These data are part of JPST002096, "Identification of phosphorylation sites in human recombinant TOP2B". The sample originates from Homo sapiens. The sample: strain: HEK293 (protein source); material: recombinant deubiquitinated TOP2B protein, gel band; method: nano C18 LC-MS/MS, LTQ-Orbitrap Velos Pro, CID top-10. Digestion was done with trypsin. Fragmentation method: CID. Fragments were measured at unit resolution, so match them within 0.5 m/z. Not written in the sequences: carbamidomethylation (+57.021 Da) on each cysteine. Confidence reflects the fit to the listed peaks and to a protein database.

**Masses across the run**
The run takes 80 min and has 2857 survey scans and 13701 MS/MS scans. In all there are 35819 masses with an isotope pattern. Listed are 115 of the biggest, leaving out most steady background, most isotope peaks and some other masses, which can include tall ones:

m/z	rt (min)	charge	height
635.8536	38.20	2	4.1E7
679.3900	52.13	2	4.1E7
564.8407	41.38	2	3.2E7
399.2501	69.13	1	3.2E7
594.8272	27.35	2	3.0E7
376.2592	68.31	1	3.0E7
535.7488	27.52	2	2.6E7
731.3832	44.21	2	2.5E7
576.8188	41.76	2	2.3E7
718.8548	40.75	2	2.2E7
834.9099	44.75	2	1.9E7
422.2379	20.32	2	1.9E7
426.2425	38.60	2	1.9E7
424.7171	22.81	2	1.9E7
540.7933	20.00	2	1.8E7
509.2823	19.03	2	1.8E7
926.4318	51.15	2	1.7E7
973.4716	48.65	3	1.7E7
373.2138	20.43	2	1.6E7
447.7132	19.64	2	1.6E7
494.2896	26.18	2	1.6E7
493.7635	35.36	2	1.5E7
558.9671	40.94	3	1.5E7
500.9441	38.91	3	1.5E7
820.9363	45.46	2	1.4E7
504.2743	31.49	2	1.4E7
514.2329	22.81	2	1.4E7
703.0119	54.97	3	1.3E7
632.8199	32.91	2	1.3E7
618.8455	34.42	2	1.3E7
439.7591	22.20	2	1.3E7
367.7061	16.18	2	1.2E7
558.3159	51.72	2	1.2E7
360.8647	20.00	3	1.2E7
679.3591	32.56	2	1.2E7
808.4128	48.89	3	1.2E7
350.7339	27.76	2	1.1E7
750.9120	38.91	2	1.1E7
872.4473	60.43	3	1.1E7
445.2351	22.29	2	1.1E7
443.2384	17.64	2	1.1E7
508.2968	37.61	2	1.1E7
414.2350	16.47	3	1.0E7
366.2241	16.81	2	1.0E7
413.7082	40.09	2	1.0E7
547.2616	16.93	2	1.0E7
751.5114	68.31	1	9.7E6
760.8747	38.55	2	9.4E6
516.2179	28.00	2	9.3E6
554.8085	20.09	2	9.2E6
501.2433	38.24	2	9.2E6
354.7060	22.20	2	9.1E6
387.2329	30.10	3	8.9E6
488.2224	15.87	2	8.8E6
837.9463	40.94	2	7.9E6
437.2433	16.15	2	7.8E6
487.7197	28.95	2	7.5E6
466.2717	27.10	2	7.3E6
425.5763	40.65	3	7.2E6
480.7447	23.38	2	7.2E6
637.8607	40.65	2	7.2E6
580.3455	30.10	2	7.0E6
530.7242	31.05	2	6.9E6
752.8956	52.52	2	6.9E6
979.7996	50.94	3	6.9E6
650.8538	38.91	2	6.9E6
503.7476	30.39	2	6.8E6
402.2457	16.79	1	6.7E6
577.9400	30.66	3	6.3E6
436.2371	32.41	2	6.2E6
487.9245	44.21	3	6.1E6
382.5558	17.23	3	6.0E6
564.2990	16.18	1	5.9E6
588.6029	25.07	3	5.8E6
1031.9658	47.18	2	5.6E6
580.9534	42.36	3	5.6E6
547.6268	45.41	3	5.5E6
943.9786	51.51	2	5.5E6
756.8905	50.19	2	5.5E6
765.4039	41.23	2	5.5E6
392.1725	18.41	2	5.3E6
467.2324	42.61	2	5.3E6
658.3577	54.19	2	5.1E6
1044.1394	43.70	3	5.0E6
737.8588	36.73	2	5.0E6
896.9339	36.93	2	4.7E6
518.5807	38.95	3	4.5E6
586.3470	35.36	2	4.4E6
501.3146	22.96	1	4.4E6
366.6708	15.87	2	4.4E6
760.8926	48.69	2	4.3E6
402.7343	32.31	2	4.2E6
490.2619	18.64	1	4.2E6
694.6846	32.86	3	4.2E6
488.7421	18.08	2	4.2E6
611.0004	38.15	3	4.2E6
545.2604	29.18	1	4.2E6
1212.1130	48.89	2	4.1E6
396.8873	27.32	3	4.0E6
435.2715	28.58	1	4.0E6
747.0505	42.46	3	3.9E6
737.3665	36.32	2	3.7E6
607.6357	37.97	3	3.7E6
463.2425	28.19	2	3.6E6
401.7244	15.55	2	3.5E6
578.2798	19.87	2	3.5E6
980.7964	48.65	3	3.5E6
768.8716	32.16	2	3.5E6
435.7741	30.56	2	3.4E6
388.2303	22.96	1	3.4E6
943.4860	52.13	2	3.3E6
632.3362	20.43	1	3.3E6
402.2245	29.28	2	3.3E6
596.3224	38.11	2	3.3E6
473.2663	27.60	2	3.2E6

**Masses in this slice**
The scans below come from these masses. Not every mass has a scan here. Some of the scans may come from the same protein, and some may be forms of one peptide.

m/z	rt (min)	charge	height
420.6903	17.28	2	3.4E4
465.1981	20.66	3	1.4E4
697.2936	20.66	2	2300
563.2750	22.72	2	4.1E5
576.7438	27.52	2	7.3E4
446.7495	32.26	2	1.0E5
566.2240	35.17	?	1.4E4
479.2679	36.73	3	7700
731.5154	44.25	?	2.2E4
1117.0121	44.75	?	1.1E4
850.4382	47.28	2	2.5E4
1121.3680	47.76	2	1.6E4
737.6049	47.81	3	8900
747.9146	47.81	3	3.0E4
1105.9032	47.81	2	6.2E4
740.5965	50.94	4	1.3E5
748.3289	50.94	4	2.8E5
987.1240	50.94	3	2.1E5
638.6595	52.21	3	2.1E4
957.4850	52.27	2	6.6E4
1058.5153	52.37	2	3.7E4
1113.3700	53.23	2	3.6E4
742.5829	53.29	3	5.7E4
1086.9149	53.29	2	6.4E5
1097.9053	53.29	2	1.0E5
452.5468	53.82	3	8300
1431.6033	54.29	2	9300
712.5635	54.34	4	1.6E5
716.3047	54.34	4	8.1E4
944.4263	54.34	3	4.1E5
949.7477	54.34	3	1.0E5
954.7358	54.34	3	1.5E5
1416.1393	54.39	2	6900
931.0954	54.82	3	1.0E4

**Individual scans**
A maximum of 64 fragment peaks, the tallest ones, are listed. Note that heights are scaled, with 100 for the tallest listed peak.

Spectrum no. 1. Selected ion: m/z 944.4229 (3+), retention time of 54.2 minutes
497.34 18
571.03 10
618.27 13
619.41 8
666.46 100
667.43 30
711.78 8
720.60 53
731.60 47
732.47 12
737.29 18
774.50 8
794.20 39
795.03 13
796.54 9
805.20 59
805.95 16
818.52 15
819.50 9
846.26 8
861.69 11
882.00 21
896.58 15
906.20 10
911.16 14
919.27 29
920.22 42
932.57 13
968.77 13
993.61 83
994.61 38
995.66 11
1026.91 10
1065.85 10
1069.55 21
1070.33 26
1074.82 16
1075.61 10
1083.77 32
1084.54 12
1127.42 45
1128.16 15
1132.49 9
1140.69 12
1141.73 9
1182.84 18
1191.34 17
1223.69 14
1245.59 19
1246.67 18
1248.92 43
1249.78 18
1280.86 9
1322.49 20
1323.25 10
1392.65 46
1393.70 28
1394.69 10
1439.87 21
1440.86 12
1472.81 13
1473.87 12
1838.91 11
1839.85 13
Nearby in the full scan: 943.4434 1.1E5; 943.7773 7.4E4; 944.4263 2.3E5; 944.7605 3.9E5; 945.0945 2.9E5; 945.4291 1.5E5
Shortlist:
  TSFDQDSDVDIFPSDFPTEPPSLPR with a sodium ion in place of a proton (+21.982 Da); the site is not settled: fairly confident
Annotated peaks: {"y9++": 497.34, "y10++": 571.03, "y6": 666.46, "y6 isotope": 667.43, "y13++": 720.60, "y14++": 794.20, "y8": 896.58, "b16-H2O++": 911.16, "y16++": 919.27, "b16++": 920.22, "y17++ or b17++": 968.77, "y9": 993.61, "y9 isotope": 994.61, "y19++": 1069.55, "b19++": 1083.77, "y20++": 1127.42, "b10": 1132.49, "y10": 1140.69, "y10 isotope": 1141.73, "y21++": 1191.34, "b11": 1245.59, "b11 isotope": 1246.67, "y22++": 1248.92, "b23++": 1280.86, "y23++": 1322.49, "b12": 1392.65, "b12 isotope": 1393.70, "y13": 1439.87, "y13 isotope": 1440.86, "b16": 1838.91, "b16 isotope": 1839.85}

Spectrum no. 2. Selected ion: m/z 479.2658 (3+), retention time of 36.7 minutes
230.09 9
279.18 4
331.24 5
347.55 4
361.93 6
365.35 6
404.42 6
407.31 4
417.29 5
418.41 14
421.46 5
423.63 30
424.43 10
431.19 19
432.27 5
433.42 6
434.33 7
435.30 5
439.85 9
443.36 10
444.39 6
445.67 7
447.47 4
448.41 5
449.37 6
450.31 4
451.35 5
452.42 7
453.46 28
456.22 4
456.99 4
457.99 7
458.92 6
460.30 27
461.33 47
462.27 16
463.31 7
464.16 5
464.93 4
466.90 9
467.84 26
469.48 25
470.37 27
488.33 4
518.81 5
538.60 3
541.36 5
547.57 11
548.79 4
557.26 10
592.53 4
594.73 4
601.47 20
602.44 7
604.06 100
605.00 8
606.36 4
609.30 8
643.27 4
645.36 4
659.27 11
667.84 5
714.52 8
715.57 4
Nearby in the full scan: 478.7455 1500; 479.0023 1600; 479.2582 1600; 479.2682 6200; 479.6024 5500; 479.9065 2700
Shortlist: unassigned

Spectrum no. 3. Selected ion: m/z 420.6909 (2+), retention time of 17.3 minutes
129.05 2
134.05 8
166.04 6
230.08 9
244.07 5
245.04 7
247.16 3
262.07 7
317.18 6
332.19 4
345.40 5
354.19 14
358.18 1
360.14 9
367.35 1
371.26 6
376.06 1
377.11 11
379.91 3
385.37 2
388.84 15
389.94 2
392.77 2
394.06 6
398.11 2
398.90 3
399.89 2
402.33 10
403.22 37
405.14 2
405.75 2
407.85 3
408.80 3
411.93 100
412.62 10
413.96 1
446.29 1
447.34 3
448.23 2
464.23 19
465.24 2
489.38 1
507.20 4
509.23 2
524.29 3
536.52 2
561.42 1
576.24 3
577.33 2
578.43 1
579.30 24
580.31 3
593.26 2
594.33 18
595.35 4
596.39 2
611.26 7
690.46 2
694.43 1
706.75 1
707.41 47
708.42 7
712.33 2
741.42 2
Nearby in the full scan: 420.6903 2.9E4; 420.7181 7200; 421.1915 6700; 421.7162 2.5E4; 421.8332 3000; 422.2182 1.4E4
Shortlist:
  KTSFDQD: confident
Annotated peaks: {"y1": 134.05, "b2": 230.08, "y2-H2O": 244.07, "y2-NH3": 245.04, "y2": 262.07, "b3": 317.18, "b6++": 354.19, "y3-NH3": 360.14, "y3": 377.11, "prec-H2O++": 411.93, "prec-NH3++": 412.62, "b4-NH3": 447.34, "b4": 464.23, "b4 isotope": 465.24, "y4-NH3": 507.20, "y4": 524.29, "b5": 579.30, "b5 isotope": 580.31, "y5": 611.26, "b6": 707.41, "b6 isotope": 708.42}

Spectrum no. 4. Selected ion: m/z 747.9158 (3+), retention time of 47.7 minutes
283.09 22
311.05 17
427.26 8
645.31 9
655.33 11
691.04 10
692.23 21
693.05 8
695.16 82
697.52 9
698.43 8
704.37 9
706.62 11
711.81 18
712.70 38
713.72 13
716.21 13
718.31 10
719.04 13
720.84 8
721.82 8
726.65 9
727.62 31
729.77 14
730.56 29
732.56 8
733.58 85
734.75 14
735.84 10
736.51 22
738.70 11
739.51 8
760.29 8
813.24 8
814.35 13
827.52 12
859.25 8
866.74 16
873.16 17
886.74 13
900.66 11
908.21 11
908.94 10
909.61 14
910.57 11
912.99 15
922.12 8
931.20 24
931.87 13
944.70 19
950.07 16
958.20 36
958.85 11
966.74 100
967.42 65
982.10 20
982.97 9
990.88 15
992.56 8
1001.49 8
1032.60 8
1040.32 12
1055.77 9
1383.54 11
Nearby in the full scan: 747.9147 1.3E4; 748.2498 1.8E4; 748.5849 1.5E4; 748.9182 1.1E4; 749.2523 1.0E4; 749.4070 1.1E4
Shortlist:
  YFAESDEEEDDVDFAM(ox)FN with an iron(III) ion in place of three protons (+52.911 Da); the site is not settled: tentative
Annotated peaks: {"a2": 283.09, "b2": 311.05, "y3": 427.26, "y5": 645.31, "b11++": 692.23, "b6-H2O": 695.16, "y6": 760.29, "y7": 859.25, "b14++": 873.16, "b15++": 908.21, "y15-H2O++": 922.12, "b16++": 982.10, "b17++": 1055.77, "b11 or y11-NH3": 1383.54}

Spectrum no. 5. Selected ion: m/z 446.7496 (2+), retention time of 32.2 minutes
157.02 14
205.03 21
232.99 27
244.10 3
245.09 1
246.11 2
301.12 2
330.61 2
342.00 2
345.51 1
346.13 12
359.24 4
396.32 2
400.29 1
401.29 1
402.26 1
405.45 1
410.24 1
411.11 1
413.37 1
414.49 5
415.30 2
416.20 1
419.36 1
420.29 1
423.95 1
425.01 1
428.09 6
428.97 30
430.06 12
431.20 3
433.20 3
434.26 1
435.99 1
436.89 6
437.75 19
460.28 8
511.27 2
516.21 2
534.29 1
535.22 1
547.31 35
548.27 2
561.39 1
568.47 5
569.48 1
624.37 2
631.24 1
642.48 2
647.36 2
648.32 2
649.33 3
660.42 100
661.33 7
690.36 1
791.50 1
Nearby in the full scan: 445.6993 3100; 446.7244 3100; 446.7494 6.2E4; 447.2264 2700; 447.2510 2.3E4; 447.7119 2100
Shortlist:
  MTLSTLAR: confident
Annotated peaks: {"y1-H2O": 157.02, "a2": 205.03, "b2": 232.99, "y2": 246.11, "b3": 346.13, "y3": 359.24, "b4": 433.20, "b4 isotope": 434.26, "prec-H2O++": 437.75, "y4": 460.28, "y5": 547.31, "y5 isotope": 548.27, "y6-H2O": 642.48, "y6": 660.42, "y6 isotope": 661.33}

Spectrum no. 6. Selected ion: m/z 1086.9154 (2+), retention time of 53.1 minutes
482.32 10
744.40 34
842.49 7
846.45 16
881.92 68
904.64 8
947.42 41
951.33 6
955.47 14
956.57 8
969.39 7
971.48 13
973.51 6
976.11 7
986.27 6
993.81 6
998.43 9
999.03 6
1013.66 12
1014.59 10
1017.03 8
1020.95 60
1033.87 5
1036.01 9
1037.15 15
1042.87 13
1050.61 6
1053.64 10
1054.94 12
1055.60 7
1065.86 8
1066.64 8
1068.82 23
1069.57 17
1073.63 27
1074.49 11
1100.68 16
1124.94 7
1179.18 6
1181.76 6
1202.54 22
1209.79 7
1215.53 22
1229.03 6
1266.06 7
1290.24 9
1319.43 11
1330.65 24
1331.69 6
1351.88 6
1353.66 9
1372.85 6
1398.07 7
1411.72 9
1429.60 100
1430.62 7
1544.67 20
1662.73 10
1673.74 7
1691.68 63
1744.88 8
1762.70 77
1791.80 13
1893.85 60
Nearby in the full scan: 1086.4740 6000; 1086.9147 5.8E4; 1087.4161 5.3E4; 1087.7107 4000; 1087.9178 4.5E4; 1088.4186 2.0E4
Shortlist:
  YFAESDEEEDDVDFAMFN: confident
Annotated peaks: {"y4": 482.32, "y6": 744.40, "b7": 842.49, "b8": 971.48, "y9-H2O": 1055.60, "y9": 1073.63, "y9 isotope": 1074.49, "y10": 1202.54, "b10": 1215.53, "b11": 1330.65, "b12-H2O": 1411.72, "b12": 1429.60, "b12 isotope": 1430.62, "b13": 1544.67, "y14": 1662.73, "b14-H2O": 1673.74, "b14": 1691.68, "b15-H2O": 1744.88, "b15": 1762.70, "y15": 1791.80, "b16": 1893.85}

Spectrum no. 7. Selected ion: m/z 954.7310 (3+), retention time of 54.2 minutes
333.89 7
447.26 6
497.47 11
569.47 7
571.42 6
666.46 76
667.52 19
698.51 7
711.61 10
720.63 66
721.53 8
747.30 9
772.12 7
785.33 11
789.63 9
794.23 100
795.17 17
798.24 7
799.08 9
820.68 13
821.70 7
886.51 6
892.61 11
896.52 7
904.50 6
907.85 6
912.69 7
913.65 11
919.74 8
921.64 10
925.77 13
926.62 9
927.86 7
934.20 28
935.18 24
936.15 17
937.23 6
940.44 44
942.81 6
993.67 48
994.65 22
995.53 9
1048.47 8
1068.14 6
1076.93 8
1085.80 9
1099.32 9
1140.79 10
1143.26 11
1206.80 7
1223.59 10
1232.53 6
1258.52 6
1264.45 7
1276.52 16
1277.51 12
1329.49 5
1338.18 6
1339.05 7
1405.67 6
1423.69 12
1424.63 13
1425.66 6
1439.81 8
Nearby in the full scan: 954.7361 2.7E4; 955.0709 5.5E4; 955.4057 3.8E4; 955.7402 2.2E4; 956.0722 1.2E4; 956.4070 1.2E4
Shortlist:
  TSFDQDSDVDIFPSDFPTEPPSLPR + an iron(III) ion in place of three protons (+52.911 Da) (site open): tentative
Annotated peaks: {"y6++": 333.89, "y9++": 497.47, "y5": 569.47, "y6": 666.46, "y6 isotope": 667.52, "y13-H2O++": 711.61, "y13++": 720.63, "y14++": 794.23, "y9": 993.67, "y9 isotope": 994.65, "b19++": 1099.32, "y10": 1140.79, "y21++": 1206.80, "b11-H2O": 1258.52, "y22++": 1264.45, "b11": 1276.52, "b11 isotope": 1277.51, "b12-H2O": 1405.67, "b12": 1423.69, "b12 isotope": 1424.63, "y13": 1439.81}

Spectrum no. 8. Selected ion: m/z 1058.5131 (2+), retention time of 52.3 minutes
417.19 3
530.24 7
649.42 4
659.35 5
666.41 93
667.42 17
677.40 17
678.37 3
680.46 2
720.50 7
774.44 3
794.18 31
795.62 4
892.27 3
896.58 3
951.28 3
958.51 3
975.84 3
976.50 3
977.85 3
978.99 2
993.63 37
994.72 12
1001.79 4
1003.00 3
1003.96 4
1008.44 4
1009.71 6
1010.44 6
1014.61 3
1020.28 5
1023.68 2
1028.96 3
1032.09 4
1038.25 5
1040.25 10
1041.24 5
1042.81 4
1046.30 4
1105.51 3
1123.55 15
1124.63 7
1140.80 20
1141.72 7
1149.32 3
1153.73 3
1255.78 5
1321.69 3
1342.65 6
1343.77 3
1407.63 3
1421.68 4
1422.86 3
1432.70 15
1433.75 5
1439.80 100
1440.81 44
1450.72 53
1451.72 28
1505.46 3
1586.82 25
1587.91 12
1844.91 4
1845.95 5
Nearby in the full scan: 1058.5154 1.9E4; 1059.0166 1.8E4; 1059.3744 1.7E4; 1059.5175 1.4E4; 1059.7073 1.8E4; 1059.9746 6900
Relative to scan 1, the neutral mass is about 715.24 Da lighter. Shared peaks include that scan's y6, y8, y9, y10, y13, y13++ and y14++. Shifted by that mass: scan 1's b10 to 417.19 (b4 here), b11 to 530.24 (b5 here), b12 to 677.40 (b6 here), b16 to 1123.55 (b10 here).
Shortlist:
  SDVDIFPSDFPTEPPSLPR: confident
Annotated peaks: {"b4": 417.19, "b5": 530.24, "b6-H2O": 659.35, "y6": 666.41, "y6 isotope": 667.42, "b6": 677.40, "b6 isotope": 678.37, "y13++": 720.50, "b7": 774.44, "y14++": 794.18, "y7": 795.62, "y8": 896.58, "b9-H2O": 958.51, "b9": 976.50, "y9": 993.63, "y9 isotope": 994.72, "b10-H2O": 1105.51, "b10": 1123.55, "b10 isotope": 1124.63, "y10": 1140.80, "y10 isotope": 1141.72, "y11": 1255.78, "b12": 1321.69, "y12": 1342.65, "y12 isotope": 1343.77, "b13-H2O": 1432.70, "b13-H2O isotope": 1433.75, "y13": 1439.80, "y13 isotope": 1440.81, "b13": 1450.72, "b13 isotope": 1451.72, "y14": 1586.82, "y14 isotope": 1587.91, "b17": 1844.91, "b17 isotope": 1845.95}

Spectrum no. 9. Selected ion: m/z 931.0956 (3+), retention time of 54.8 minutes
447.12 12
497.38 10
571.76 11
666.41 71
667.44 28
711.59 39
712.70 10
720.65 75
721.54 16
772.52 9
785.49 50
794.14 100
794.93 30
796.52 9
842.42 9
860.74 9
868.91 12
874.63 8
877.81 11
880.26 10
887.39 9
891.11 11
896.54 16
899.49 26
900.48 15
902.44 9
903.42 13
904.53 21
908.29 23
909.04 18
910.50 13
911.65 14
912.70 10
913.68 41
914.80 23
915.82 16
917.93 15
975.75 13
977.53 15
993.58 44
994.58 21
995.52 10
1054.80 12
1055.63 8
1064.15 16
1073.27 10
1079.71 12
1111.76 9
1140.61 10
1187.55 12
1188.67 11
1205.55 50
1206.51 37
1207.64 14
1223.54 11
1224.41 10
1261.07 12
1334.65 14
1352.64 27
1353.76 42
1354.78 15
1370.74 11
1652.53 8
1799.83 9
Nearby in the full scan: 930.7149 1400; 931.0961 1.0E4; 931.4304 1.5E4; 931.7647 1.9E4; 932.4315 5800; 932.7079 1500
Shortlist:
  T(-h2o)SFDQDSDVDIFPSDFPTEPPSLPR: doubtful
  TSFD(-h2o)QDSDVDIFPSDFPTEPPSLPR: doubtful
  TSFDQD(-h2o)SDVDIFPSDFPTEPPSLPR: doubtful
  TSFDQDSD(-h2o)VDIFPSDFPTEPPSLPR: doubtful
Localization is not certain.
Annotated peaks (first sequence): {"y9++": 497.38, "y6": 666.41, "y6 isotope": 667.44, "y13-H2O++": 711.59, "y13++": 720.65, "y14++": 794.14, "b16-H2O++": 891.11, "y8": 896.54, "y16++": 908.29, "b9": 977.53, "y9": 993.58, "y9 isotope": 994.58, "y10": 1140.61, "b11-H2O": 1187.55, "b11-H2O isotope": 1188.67, "b11": 1205.55, "b11 isotope": 1206.51, "b12": 1352.64}

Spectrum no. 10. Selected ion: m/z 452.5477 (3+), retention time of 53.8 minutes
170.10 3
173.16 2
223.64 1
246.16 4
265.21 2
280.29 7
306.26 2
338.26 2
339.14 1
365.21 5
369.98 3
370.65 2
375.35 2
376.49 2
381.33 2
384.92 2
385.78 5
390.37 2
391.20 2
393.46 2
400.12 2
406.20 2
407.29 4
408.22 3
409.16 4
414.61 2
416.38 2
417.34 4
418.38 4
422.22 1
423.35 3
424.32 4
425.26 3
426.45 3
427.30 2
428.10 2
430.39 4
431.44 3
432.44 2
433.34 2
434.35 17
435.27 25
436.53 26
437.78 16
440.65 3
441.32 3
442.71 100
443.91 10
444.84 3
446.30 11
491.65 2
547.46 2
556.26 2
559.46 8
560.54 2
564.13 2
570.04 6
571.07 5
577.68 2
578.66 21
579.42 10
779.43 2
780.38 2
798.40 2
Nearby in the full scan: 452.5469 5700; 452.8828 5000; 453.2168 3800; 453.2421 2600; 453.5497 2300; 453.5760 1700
Shortlist:
  SLDLDSIIAEVK + an iron(III) ion in place of three protons (+52.911 Da) (site open): fairly confident
Annotated peaks: {"a2": 173.16, "y2": 246.16, "y3": 375.35, "y8++": 437.78, "y4": 446.30, "y5": 559.46, "y5 isotope": 560.54, "y10++": 578.66}

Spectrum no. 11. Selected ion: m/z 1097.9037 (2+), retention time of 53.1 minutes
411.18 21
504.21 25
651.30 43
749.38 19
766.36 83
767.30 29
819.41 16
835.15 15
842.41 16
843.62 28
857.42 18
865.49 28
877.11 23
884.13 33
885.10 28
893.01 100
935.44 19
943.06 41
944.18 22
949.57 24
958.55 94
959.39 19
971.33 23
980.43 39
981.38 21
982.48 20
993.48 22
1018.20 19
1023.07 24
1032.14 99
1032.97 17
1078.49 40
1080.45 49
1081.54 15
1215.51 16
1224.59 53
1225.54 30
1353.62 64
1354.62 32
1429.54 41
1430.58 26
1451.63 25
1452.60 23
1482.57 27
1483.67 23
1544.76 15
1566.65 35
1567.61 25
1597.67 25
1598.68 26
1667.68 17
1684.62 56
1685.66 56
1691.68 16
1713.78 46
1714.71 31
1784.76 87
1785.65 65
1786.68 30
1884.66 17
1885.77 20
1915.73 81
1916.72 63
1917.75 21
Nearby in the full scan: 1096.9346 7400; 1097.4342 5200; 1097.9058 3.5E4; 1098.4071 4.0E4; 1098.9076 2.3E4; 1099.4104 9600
Shortlist: no confident match

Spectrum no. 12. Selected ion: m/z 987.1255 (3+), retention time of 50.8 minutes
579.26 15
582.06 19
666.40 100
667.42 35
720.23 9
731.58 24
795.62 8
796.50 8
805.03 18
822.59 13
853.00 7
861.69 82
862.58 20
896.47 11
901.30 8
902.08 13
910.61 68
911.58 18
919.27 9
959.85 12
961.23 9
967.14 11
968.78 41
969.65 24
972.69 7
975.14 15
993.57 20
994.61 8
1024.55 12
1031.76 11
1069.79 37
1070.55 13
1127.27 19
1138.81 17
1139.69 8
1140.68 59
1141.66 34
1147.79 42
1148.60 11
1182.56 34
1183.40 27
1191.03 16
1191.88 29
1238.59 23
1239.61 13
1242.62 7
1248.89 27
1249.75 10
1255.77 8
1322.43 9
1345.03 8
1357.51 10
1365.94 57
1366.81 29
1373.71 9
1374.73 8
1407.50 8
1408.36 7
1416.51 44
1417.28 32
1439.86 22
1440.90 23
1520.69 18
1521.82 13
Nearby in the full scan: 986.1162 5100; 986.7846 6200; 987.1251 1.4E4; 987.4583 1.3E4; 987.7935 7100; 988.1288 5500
Compared with scan 1, the neutral mass is about 128.11 Da heavier. The peaks in common include that scan's y10, y13, y16++, y19++, y20++, y21++, y22++ and y23++. Moved by the same mass, divided by the ion's charge: that scan's b11 to 1373.71 (b12 here), b12 to 1520.69 (b13 here), b19++ to 1147.79 (b20++ here), b23++ to 1345.03 (b24++ here).
Shortlist:
  KTSFDQDSDVDIFPSDFPTEPPSLPR with a sodium ion in place of a proton (+21.982 Da) (unlocalised): fairly confident
Annotated peaks: {"b5": 579.26, "y6": 666.40, "y6 isotope": 667.42, "y7": 795.62, "b7": 822.59, "b15++": 853.00, "y8": 896.47, "b16++": 910.61, "y16++": 919.27, "y17++": 968.78, "b17-H2O++": 975.14, "y9": 993.57, "y9 isotope": 994.61, "b9": 1024.55, "y19++": 1069.79, "y20++": 1127.27, "y10": 1140.68, "y10 isotope": 1141.66, "b20++": 1147.79, "y21++": 1191.03, "y11-NH3": 1238.59, "y11-NH3 isotope": 1239.61, "b11-H2O": 1242.62, "y22++": 1248.89, "y11": 1255.77, "y23++": 1322.43, "b24++": 1345.03, "y24++": 1365.94, "b12": 1373.71, "b12 isotope": 1374.73, "y25++": 1416.51, "y13": 1439.86, "y13 isotope": 1440.90, "b13": 1520.69, "b13 isotope": 1521.82}

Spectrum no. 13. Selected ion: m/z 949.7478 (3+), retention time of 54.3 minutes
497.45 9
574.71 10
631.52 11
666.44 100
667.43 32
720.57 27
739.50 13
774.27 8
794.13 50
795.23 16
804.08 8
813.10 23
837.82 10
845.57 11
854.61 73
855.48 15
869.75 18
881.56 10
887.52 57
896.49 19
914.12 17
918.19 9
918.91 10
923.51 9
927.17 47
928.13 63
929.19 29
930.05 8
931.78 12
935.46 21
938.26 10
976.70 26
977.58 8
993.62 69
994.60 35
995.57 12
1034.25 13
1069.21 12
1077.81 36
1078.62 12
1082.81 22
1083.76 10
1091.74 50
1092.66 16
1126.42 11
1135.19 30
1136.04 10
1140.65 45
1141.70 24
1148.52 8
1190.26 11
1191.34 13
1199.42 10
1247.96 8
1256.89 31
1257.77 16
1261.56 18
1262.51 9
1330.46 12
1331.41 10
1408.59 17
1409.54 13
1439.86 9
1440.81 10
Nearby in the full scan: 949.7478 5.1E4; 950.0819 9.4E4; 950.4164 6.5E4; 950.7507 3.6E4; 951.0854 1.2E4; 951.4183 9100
Against scan 1, this peptide measures about 15.97 Da heavier. Shared peaks include scan 1's y6, y8, y9, y9++, y10, y13, y13++ and y14++. Shifted by that mass, divided by the ion's charge: scan 1's b10 to 1148.52, b11 to 1261.56, b12 to 1408.59, b16++ to 928.13, b19++ to 1091.74.
Shortlist:
  TSFDQDSDVDIFPSDFPTEPPSLPR and a calcium ion in place of two protons (+37.947 Da), position not fixed by the fragments: fairly confident
Annotated peaks: {"y9++": 497.45, "y6": 666.44, "y6 isotope": 667.43, "y13++": 720.57, "y14++": 794.13, "b15-H2O++": 845.57, "b15++": 854.61, "y8": 896.49, "y16++": 927.17, "b16++": 928.13, "y17++ or b17++": 976.70, "y9": 993.62, "y9 isotope": 994.60, "y18++": 1034.25, "y19++": 1077.81, "b19++": 1091.74, "y20++": 1135.19, "y10": 1140.65, "y10 isotope": 1141.70, "b10": 1148.52, "y21++": 1199.42, "y22++": 1256.89, "b11": 1261.56, "b11 isotope": 1262.51, "y23++": 1330.46, "b12": 1408.59, "b12 isotope": 1409.54, "y13": 1439.86, "y13 isotope": 1440.81}

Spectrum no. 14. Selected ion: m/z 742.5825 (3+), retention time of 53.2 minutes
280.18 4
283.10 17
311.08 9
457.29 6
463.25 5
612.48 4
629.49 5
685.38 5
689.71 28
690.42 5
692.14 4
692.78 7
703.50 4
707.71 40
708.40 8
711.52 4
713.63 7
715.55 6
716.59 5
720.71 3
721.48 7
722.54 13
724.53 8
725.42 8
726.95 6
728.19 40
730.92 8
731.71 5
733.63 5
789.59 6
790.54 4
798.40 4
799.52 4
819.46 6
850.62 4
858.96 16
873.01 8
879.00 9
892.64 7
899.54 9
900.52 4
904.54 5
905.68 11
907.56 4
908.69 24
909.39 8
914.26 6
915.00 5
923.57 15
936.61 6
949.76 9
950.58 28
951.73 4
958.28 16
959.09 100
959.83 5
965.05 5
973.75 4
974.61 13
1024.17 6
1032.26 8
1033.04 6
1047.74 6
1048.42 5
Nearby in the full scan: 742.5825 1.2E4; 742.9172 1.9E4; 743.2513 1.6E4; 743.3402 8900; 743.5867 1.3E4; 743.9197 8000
Shortlist:
  YFAESDEEEDDVDFAMFN plus an iron(III) ion in place of three protons (+52.911 Da), site not determined: tentative
Annotated peaks: {"y2": 280.18, "a2": 283.10, "b2": 311.08, "b15-H2O++": 899.54, "b15++": 908.69, "y8": 958.28, "b8": 1024.17}

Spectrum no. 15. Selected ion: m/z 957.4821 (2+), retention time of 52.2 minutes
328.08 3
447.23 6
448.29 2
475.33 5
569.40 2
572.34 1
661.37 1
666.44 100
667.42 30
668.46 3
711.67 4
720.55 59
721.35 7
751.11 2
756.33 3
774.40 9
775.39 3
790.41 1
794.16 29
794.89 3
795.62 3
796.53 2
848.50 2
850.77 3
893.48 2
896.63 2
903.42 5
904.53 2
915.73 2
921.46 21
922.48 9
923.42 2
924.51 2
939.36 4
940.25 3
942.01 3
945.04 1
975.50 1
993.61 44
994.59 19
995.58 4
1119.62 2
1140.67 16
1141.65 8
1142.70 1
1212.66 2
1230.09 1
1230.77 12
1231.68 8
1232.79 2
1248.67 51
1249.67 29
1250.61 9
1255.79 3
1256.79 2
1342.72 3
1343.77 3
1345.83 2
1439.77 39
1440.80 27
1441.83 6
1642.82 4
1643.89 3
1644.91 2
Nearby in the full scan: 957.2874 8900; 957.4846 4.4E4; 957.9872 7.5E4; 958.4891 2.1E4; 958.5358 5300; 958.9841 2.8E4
Against scan 8, the neutral mass is about 202.06 Da lighter. The peaks in common include that scan's y8, y9, y10, y11, y12, y13, y13++ and y14++. Shifted by that mass: scan 8's b6 to 475.33 (b4 here), b7 to 572.34 (b5 here), b9 to 774.40 (b7 here), b10 to 921.46 (b8 here), b12 to 1119.62 (b10 here).
Shortlist:
  VDIFPSDFPTEPPSLPR: confident
Annotated peaks: {"a4": 447.23, "b4": 475.33, "y5": 569.40, "b5": 572.34, "y6": 666.44, "y6 isotope": 667.42, "y13++": 720.55, "b7-H2O": 756.33, "b7": 774.40, "b7 isotope": 775.39, "y14++": 794.16, "y7": 795.62, "y7 isotope": 796.53, "y15++": 850.77, "y8": 896.63, "b8-H2O": 903.42, "b8-H2O isotope": 904.53, "b8": 921.46, "b8 isotope": 922.48, "y9": 993.61, "y9 isotope": 994.59, "b10": 1119.62, "y10": 1140.67, "y10 isotope": 1141.65, "b11-H2O": 1230.77, "b11-H2O isotope": 1231.68, "b11": 1248.67, "b11 isotope": 1249.67, "y11": 1255.79, "y11 isotope": 1256.79, "y12": 1342.72, "y12 isotope": 1343.77, "y13": 1439.77, "y13 isotope": 1440.80, "b15": 1642.82, "b15 isotope": 1643.89}

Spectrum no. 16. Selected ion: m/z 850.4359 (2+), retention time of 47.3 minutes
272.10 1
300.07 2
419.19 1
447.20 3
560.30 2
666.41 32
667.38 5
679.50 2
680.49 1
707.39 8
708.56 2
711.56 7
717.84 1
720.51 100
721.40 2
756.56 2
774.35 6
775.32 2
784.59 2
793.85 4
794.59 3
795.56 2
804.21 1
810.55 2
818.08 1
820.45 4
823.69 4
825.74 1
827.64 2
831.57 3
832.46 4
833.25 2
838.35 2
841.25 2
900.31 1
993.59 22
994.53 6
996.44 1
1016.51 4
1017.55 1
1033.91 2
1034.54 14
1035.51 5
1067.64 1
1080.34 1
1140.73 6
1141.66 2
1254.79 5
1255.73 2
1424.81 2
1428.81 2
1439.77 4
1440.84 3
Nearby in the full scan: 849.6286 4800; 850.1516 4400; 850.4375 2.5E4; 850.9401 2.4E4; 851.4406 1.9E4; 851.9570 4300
Relative to scan 15, this peptide measures about 214.09 Da lighter. Shared peaks include that scan's y6, y9, y10, y13, y13++ and y14++. Moved by the same mass: scan 15's b8 to 707.39 (b6 here), b11 to 1034.54 (b9 here).
Shortlist:
  IFPSDFPTEPPSLPR: confident
Annotated peaks: {"y6": 666.41, "y6 isotope": 667.38, "b6": 707.39, "b6 isotope": 708.56, "y13-H2O++": 711.56, "y13++": 720.51, "y14++": 793.85, "y9": 993.59, "y9 isotope": 994.53, "b9-H2O": 1016.51, "b9-H2O isotope": 1017.55, "b9": 1034.54, "b9 isotope": 1035.51, "y10": 1140.73, "y10 isotope": 1141.66, "y13": 1439.77, "y13 isotope": 1440.84}

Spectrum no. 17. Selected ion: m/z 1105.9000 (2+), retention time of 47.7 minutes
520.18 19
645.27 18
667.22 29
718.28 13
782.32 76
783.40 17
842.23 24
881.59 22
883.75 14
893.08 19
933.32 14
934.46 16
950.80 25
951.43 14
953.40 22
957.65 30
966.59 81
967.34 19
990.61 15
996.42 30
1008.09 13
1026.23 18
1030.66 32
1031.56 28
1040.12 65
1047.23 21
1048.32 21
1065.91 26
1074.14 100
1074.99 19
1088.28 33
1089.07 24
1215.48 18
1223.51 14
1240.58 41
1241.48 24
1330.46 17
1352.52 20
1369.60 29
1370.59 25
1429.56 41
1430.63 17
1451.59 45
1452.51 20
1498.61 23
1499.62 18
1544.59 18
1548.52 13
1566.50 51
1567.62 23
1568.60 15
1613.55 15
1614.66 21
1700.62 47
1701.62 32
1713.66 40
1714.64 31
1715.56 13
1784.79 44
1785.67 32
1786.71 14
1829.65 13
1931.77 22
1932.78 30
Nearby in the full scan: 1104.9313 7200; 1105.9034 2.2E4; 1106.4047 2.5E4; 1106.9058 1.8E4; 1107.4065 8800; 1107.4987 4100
Against scan 6, the neutral mass is about 37.97 Da heavier. Shared peaks include scan 6's b7, b10, b11 and b12. Shifted by that mass: scan 6's b16 to 1931.77, y6 to 782.32, y10 to 1240.58, y14 to 1700.62, y15 to 1829.65.
Shortlist:
  YFAESDEEEDDVDFAM(ox)FN with a sodium ion in place of a proton (+21.982 Da); the site is not settled: fairly confident
Annotated peaks: {"y5": 645.27, "y6": 782.32, "y6 isotope": 783.40, "b7": 842.23, "b8-H2O": 953.40, "y8": 996.42, "b10": 1215.48, "y10-NH3": 1223.51, "y10": 1240.58, "y10 isotope": 1241.48, "b11": 1330.46, "y11-NH3": 1352.52, "y11": 1369.60, "y11 isotope": 1370.59, "b12": 1429.56, "b12 isotope": 1430.63, "y12": 1498.61, "y12 isotope": 1499.62, "b13-H2O": 1548.52, "b13": 1566.50, "b13 isotope": 1567.62, "y13": 1613.55, "y14": 1700.62, "y14 isotope": 1701.62, "b14": 1713.66, "b14 isotope": 1714.64, "b15": 1784.79, "b15 isotope": 1785.67, "y15": 1829.65, "b16": 1931.77, "b16 isotope": 1932.78}

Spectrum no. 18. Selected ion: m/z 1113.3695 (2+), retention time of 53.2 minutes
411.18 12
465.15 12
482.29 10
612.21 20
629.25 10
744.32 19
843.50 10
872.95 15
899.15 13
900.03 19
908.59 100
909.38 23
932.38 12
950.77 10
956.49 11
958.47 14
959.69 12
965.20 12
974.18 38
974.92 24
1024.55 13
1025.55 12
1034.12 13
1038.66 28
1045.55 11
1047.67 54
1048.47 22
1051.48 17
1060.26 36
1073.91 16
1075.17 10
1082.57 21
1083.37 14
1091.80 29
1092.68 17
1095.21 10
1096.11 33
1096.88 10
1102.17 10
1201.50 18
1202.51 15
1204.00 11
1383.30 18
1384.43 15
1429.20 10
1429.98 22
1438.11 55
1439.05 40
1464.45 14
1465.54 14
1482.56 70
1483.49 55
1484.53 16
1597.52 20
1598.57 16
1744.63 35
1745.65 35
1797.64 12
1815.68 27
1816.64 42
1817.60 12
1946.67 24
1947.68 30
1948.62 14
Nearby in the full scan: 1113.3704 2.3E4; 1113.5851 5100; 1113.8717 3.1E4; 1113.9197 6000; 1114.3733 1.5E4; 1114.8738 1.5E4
Relative to scan 6, this peptide measures about 52.91 Da heavier. Recurring here: that scan's y4, y6 and y10. Shifted by that mass: scan 6's b11 to 1383.30, b12 to 1482.56, b13 to 1597.52, b14 to 1744.63, b15 to 1815.68.
Shortlist:
  YFAESDEEEDDVDFAMFN, carrying an iron(III) ion in place of three protons (+52.911 Da) at an undetermined site: fairly confident
Annotated peaks: {"y3": 411.18, "y4-NH3": 465.15, "y4": 482.29, "y5": 629.25, "y6": 744.32, "y7": 843.50, "y8": 958.47, "y10": 1202.51, "b11": 1383.30, "b12-H2O": 1464.45, "b12": 1482.56, "b12 isotope": 1483.49, "b13": 1597.52, "b13 isotope": 1598.57, "b14": 1744.63, "b14 isotope": 1745.65, "b15-H2O": 1797.64, "b15": 1815.68, "b16": 1946.67, "b16 isotope": 1947.68}

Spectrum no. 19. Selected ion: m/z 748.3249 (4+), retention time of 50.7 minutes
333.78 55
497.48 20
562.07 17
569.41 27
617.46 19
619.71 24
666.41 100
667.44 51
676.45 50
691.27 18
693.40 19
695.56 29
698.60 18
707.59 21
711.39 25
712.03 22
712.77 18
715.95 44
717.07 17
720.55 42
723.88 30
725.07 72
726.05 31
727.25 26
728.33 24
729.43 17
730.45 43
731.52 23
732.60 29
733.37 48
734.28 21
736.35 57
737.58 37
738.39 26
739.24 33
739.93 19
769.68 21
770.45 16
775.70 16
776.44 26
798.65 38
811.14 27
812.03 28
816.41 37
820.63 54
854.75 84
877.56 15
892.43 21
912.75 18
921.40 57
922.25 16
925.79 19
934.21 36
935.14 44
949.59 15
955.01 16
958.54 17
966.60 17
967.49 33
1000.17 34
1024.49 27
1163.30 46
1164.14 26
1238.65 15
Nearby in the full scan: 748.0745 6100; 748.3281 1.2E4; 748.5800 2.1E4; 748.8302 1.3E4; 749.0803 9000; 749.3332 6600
Shortlist:
  KTSFDQDSDVDIFPSDFPTEPPSLPR plus an iron(III) ion in place of three protons (+52.911 Da), site not determined: tentative
Annotated peaks: {"y6++": 333.78, "y9++": 497.48, "y5": 569.41, "b11++": 619.71, "y6": 666.41, "y6 isotope": 667.44, "b12++": 676.45, "b14++": 798.65, "y14++": 820.63, "b8-NH3": 892.43, "y16++": 934.21, "b9": 1024.49, "b20++": 1163.30, "b11": 1238.65}

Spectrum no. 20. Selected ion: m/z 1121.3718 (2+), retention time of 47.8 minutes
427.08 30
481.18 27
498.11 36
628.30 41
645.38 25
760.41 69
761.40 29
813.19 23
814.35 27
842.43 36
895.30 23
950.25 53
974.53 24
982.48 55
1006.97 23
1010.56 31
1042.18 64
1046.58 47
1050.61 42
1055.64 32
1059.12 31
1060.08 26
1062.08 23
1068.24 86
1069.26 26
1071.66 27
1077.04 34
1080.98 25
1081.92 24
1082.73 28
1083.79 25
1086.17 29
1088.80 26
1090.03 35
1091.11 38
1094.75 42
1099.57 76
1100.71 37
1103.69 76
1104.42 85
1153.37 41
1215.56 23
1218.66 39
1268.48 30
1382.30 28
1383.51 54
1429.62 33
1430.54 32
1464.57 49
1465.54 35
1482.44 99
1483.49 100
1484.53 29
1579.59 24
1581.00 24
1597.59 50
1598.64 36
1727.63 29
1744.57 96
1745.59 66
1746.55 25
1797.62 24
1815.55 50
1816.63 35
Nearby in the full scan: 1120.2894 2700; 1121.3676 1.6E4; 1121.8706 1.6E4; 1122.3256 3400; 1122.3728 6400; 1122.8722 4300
Shortlist: no peptide assigned

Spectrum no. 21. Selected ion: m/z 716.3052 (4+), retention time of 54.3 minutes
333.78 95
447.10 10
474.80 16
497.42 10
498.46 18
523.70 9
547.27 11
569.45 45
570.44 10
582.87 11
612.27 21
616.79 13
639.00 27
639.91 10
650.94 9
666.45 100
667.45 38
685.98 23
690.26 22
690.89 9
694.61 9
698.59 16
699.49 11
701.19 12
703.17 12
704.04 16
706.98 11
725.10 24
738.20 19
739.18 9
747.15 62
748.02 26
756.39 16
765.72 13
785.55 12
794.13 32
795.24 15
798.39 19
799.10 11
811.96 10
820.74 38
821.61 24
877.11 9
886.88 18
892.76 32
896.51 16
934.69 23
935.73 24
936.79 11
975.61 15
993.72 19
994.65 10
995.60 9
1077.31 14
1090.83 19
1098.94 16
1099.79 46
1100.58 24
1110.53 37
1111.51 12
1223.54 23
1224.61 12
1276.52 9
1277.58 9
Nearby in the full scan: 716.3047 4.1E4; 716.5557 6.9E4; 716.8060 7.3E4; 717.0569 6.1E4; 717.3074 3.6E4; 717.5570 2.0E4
Relative to scan 13, this peptide measures about 14.97 Da heavier. Recurring here: scan 13's y6, y9 and y9++. Moved by the same mass, divided by the ion's charge: that scan's b16++ to 935.73, b19++ to 1098.94, y16++ to 934.69.
Shortlist:
  TSFDQDSDVDIFPSDFPTEPPSLPR + an iron(III) ion in place of three protons (+52.911 Da) (site open): fairly confident
Annotated peaks: {"y6++": 333.78, "y9++": 497.42, "y5": 569.45, "y5 isotope": 570.44, "y6": 666.45, "y6 isotope": 667.45, "b12++": 685.98, "y12++": 698.59, "y13++": 747.15, "y14++": 820.74, "y15++": 877.11, "y8 or b8": 896.51, "y16++": 934.69, "b16++": 935.73, "y9": 993.72, "y9 isotope": 994.65, "b19++": 1098.94, "b10": 1110.53, "b10 isotope": 1111.51, "b11": 1223.54, "b11 isotope": 1224.61}

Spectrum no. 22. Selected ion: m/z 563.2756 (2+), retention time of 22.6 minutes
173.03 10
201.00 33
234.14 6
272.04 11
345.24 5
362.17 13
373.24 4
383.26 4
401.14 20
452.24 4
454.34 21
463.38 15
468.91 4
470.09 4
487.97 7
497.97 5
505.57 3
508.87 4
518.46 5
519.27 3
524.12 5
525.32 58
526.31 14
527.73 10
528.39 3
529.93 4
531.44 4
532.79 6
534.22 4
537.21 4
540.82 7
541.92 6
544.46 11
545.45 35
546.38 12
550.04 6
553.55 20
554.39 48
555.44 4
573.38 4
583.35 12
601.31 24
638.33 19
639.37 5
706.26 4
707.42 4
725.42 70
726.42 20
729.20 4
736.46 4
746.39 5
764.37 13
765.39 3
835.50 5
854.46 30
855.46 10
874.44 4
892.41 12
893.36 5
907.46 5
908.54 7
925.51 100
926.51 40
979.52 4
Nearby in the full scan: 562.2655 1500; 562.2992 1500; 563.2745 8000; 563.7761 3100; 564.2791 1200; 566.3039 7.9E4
Shortlist:
  AEAESLYQSK: confident
Annotated peaks: {"a2": 173.03, "b2": 201.00, "y2": 234.14, "b3": 272.04, "y3-NH3": 345.24, "y3": 362.17, "a4": 373.24, "b4-H2O": 383.26, "b4": 401.14, "y8-H2O++": 454.34, "y8++": 463.38, "y4": 525.32, "y4 isotope": 526.31, "y9++": 527.73, "prec-H2O++": 554.39, "b6-H2O": 583.35, "b6": 601.31, "y5": 638.33, "y5 isotope": 639.37, "y6": 725.42, "y6 isotope": 726.42, "b7-H2O": 746.39, "b7": 764.37, "b7 isotope": 765.39, "y7": 854.46, "y7 isotope": 855.46, "b8-H2O": 874.44, "b8": 892.41, "b8 isotope": 893.36, "y8-H2O": 907.46, "y8-NH3": 908.54, "y8": 925.51, "y8 isotope": 926.51, "b9": 979.52}

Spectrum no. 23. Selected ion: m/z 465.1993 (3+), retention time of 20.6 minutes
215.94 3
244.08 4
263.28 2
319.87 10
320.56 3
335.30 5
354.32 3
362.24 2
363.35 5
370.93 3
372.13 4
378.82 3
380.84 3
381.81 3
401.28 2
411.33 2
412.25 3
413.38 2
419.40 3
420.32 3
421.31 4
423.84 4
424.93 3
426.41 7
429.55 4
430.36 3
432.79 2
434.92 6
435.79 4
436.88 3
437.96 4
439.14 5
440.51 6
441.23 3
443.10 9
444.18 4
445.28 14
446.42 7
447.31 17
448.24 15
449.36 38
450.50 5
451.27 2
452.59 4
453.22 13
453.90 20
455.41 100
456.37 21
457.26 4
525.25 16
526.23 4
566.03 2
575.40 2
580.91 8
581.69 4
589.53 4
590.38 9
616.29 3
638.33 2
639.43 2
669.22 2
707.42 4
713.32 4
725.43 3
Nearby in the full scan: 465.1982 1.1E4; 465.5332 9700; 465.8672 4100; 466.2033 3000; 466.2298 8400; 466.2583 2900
Compared with scan 22, the neutral mass is about 268.04 Da heavier. The peaks in common include scan 22's y3, y4, y5 and y6. Shifted by that mass: scan 22's b4 to 669.22 (b6 here).
Shortlist:
  SKAEAESLYQSK with an iron(III) ion in place of three protons (+52.911 Da); the site is not settled: fairly confident
Annotated peaks: {"y5++": 319.87, "y3": 362.24, "y7-H2O++": 445.28, "y4": 525.25, "y4 isotope": 526.23, "y5": 638.33, "b6": 669.22, "y6": 725.43}

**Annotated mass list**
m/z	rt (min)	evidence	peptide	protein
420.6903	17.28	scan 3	KTSFDQD	TOP2B
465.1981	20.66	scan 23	SKAEAESLYQSK + an iron(III) ion in place of three protons (+52.911 Da) (site open)	KRT1 (or a close relative), a contaminant
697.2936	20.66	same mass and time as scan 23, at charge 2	SKAEAESLYQSK, carrying an iron(III) ion in place of three protons (+52.911 Da) at an undetermined site	KRT1 (or a close relative), a contaminant
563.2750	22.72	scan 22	AEAESLYQSK	KRT1 (or a close relative), a contaminant
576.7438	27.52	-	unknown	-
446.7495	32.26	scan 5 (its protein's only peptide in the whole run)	MTLSTLAR	SSH2 (rests on one peptide)
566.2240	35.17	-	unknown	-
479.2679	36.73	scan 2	unknown	-
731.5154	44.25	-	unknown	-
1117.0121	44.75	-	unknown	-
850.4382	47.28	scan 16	IFPSDFPTEPPSLPR	TOP2B
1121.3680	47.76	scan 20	unknown	-
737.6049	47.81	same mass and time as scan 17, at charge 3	YFAESDEEEDDVDFAM(ox)FN with a sodium ion in place of a proton (+21.982 Da); the site is not settled	TOP2B
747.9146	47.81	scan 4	YFAESDEEEDDVDFAM(ox)FN with an iron(III) ion in place of three protons (+52.911 Da); the site is not settled (only a guess)	TOP2B, if the peptide is right
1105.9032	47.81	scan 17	YFAESDEEEDDVDFAM(ox)FN, carrying a sodium ion in place of a proton (+21.982 Da) at an undetermined site	TOP2B
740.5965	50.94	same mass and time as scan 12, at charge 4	KTSFDQDSDVDIFPSDFPTEPPSLPR and a sodium ion in place of a proton (+21.982 Da), position not fixed by the fragments	TOP2B
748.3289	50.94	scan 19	KTSFDQDSDVDIFPSDFPTEPPSLPR, carrying an iron(III) ion in place of three protons (+52.911 Da) at an undetermined site (only a guess)	TOP2B, if the peptide is right
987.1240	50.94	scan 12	KTSFDQDSDVDIFPSDFPTEPPSLPR with a sodium ion in place of a proton (+21.982 Da) (unlocalised)	TOP2B
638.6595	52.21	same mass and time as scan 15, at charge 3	VDIFPSDFPTEPPSLPR	TOP2B
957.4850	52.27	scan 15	VDIFPSDFPTEPPSLPR	TOP2B
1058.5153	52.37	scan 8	SDVDIFPSDFPTEPPSLPR	TOP2B
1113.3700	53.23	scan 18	YFAESDEEEDDVDFAMFN with an iron(III) ion in place of three protons (+52.911 Da); the site is not settled	TOP2B
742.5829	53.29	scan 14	YFAESDEEEDDVDFAMFN with an iron(III) ion in place of three protons (+52.911 Da); the site is not settled (only a guess)	TOP2B, if the peptide is right
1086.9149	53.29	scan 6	YFAESDEEEDDVDFAMFN	TOP2B
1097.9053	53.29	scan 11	unknown	-
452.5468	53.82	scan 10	SLDLDSIIAEVK, carrying an iron(III) ion in place of three protons (+52.911 Da) at an undetermined site	KRT1 (or a close relative), a contaminant
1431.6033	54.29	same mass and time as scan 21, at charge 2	TSFDQDSDVDIFPSDFPTEPPSLPR, carrying an iron(III) ion in place of three protons (+52.911 Da) at an undetermined site	TOP2B
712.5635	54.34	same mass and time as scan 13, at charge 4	TSFDQDSDVDIFPSDFPTEPPSLPR plus a calcium ion in place of two protons (+37.947 Da), site not determined	TOP2B
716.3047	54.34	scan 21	TSFDQDSDVDIFPSDFPTEPPSLPR and an iron(III) ion in place of three protons (+52.911 Da), position not fixed by the fragments	TOP2B
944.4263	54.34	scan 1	TSFDQDSDVDIFPSDFPTEPPSLPR plus a sodium ion in place of a proton (+21.982 Da), site not determined	TOP2B
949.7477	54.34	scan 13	TSFDQDSDVDIFPSDFPTEPPSLPR, carrying a calcium ion in place of two protons (+37.947 Da) at an undetermined site	TOP2B
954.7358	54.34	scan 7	TSFDQDSDVDIFPSDFPTEPPSLPR and an iron(III) ion in place of three protons (+52.911 Da), position not fixed by the fragments (only a guess)	TOP2B, if the peptide is right
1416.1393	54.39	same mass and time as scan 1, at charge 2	TSFDQDSDVDIFPSDFPTEPPSLPR plus a sodium ion in place of a proton (+21.982 Da), site not determined	TOP2B
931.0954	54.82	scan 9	T(-h2o)SFDQDSDVDIFPSDFPTEPPSLPR (only a guess)	TOP2B, if the peptide is right

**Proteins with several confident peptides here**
- Scans 1, 3, 6, 8, 12, 13, 15, 16, 17, 18 and 21: 7 peptides of DNA topoisomerase 2-beta (TOP2B, Q02880). These scans cover residues 1574-1599 and 1609-1626 of its 1626 residues. Scans 4, 7, 9, 14 and 19 may belong here too.
- Scans 10, 22 and 23: 3 peptides of Keratin, type II cytoskeletal 1 (KRT1, P04264), a common contaminant. These scans cover residues 344-355 and 365-376 of its 644 residues.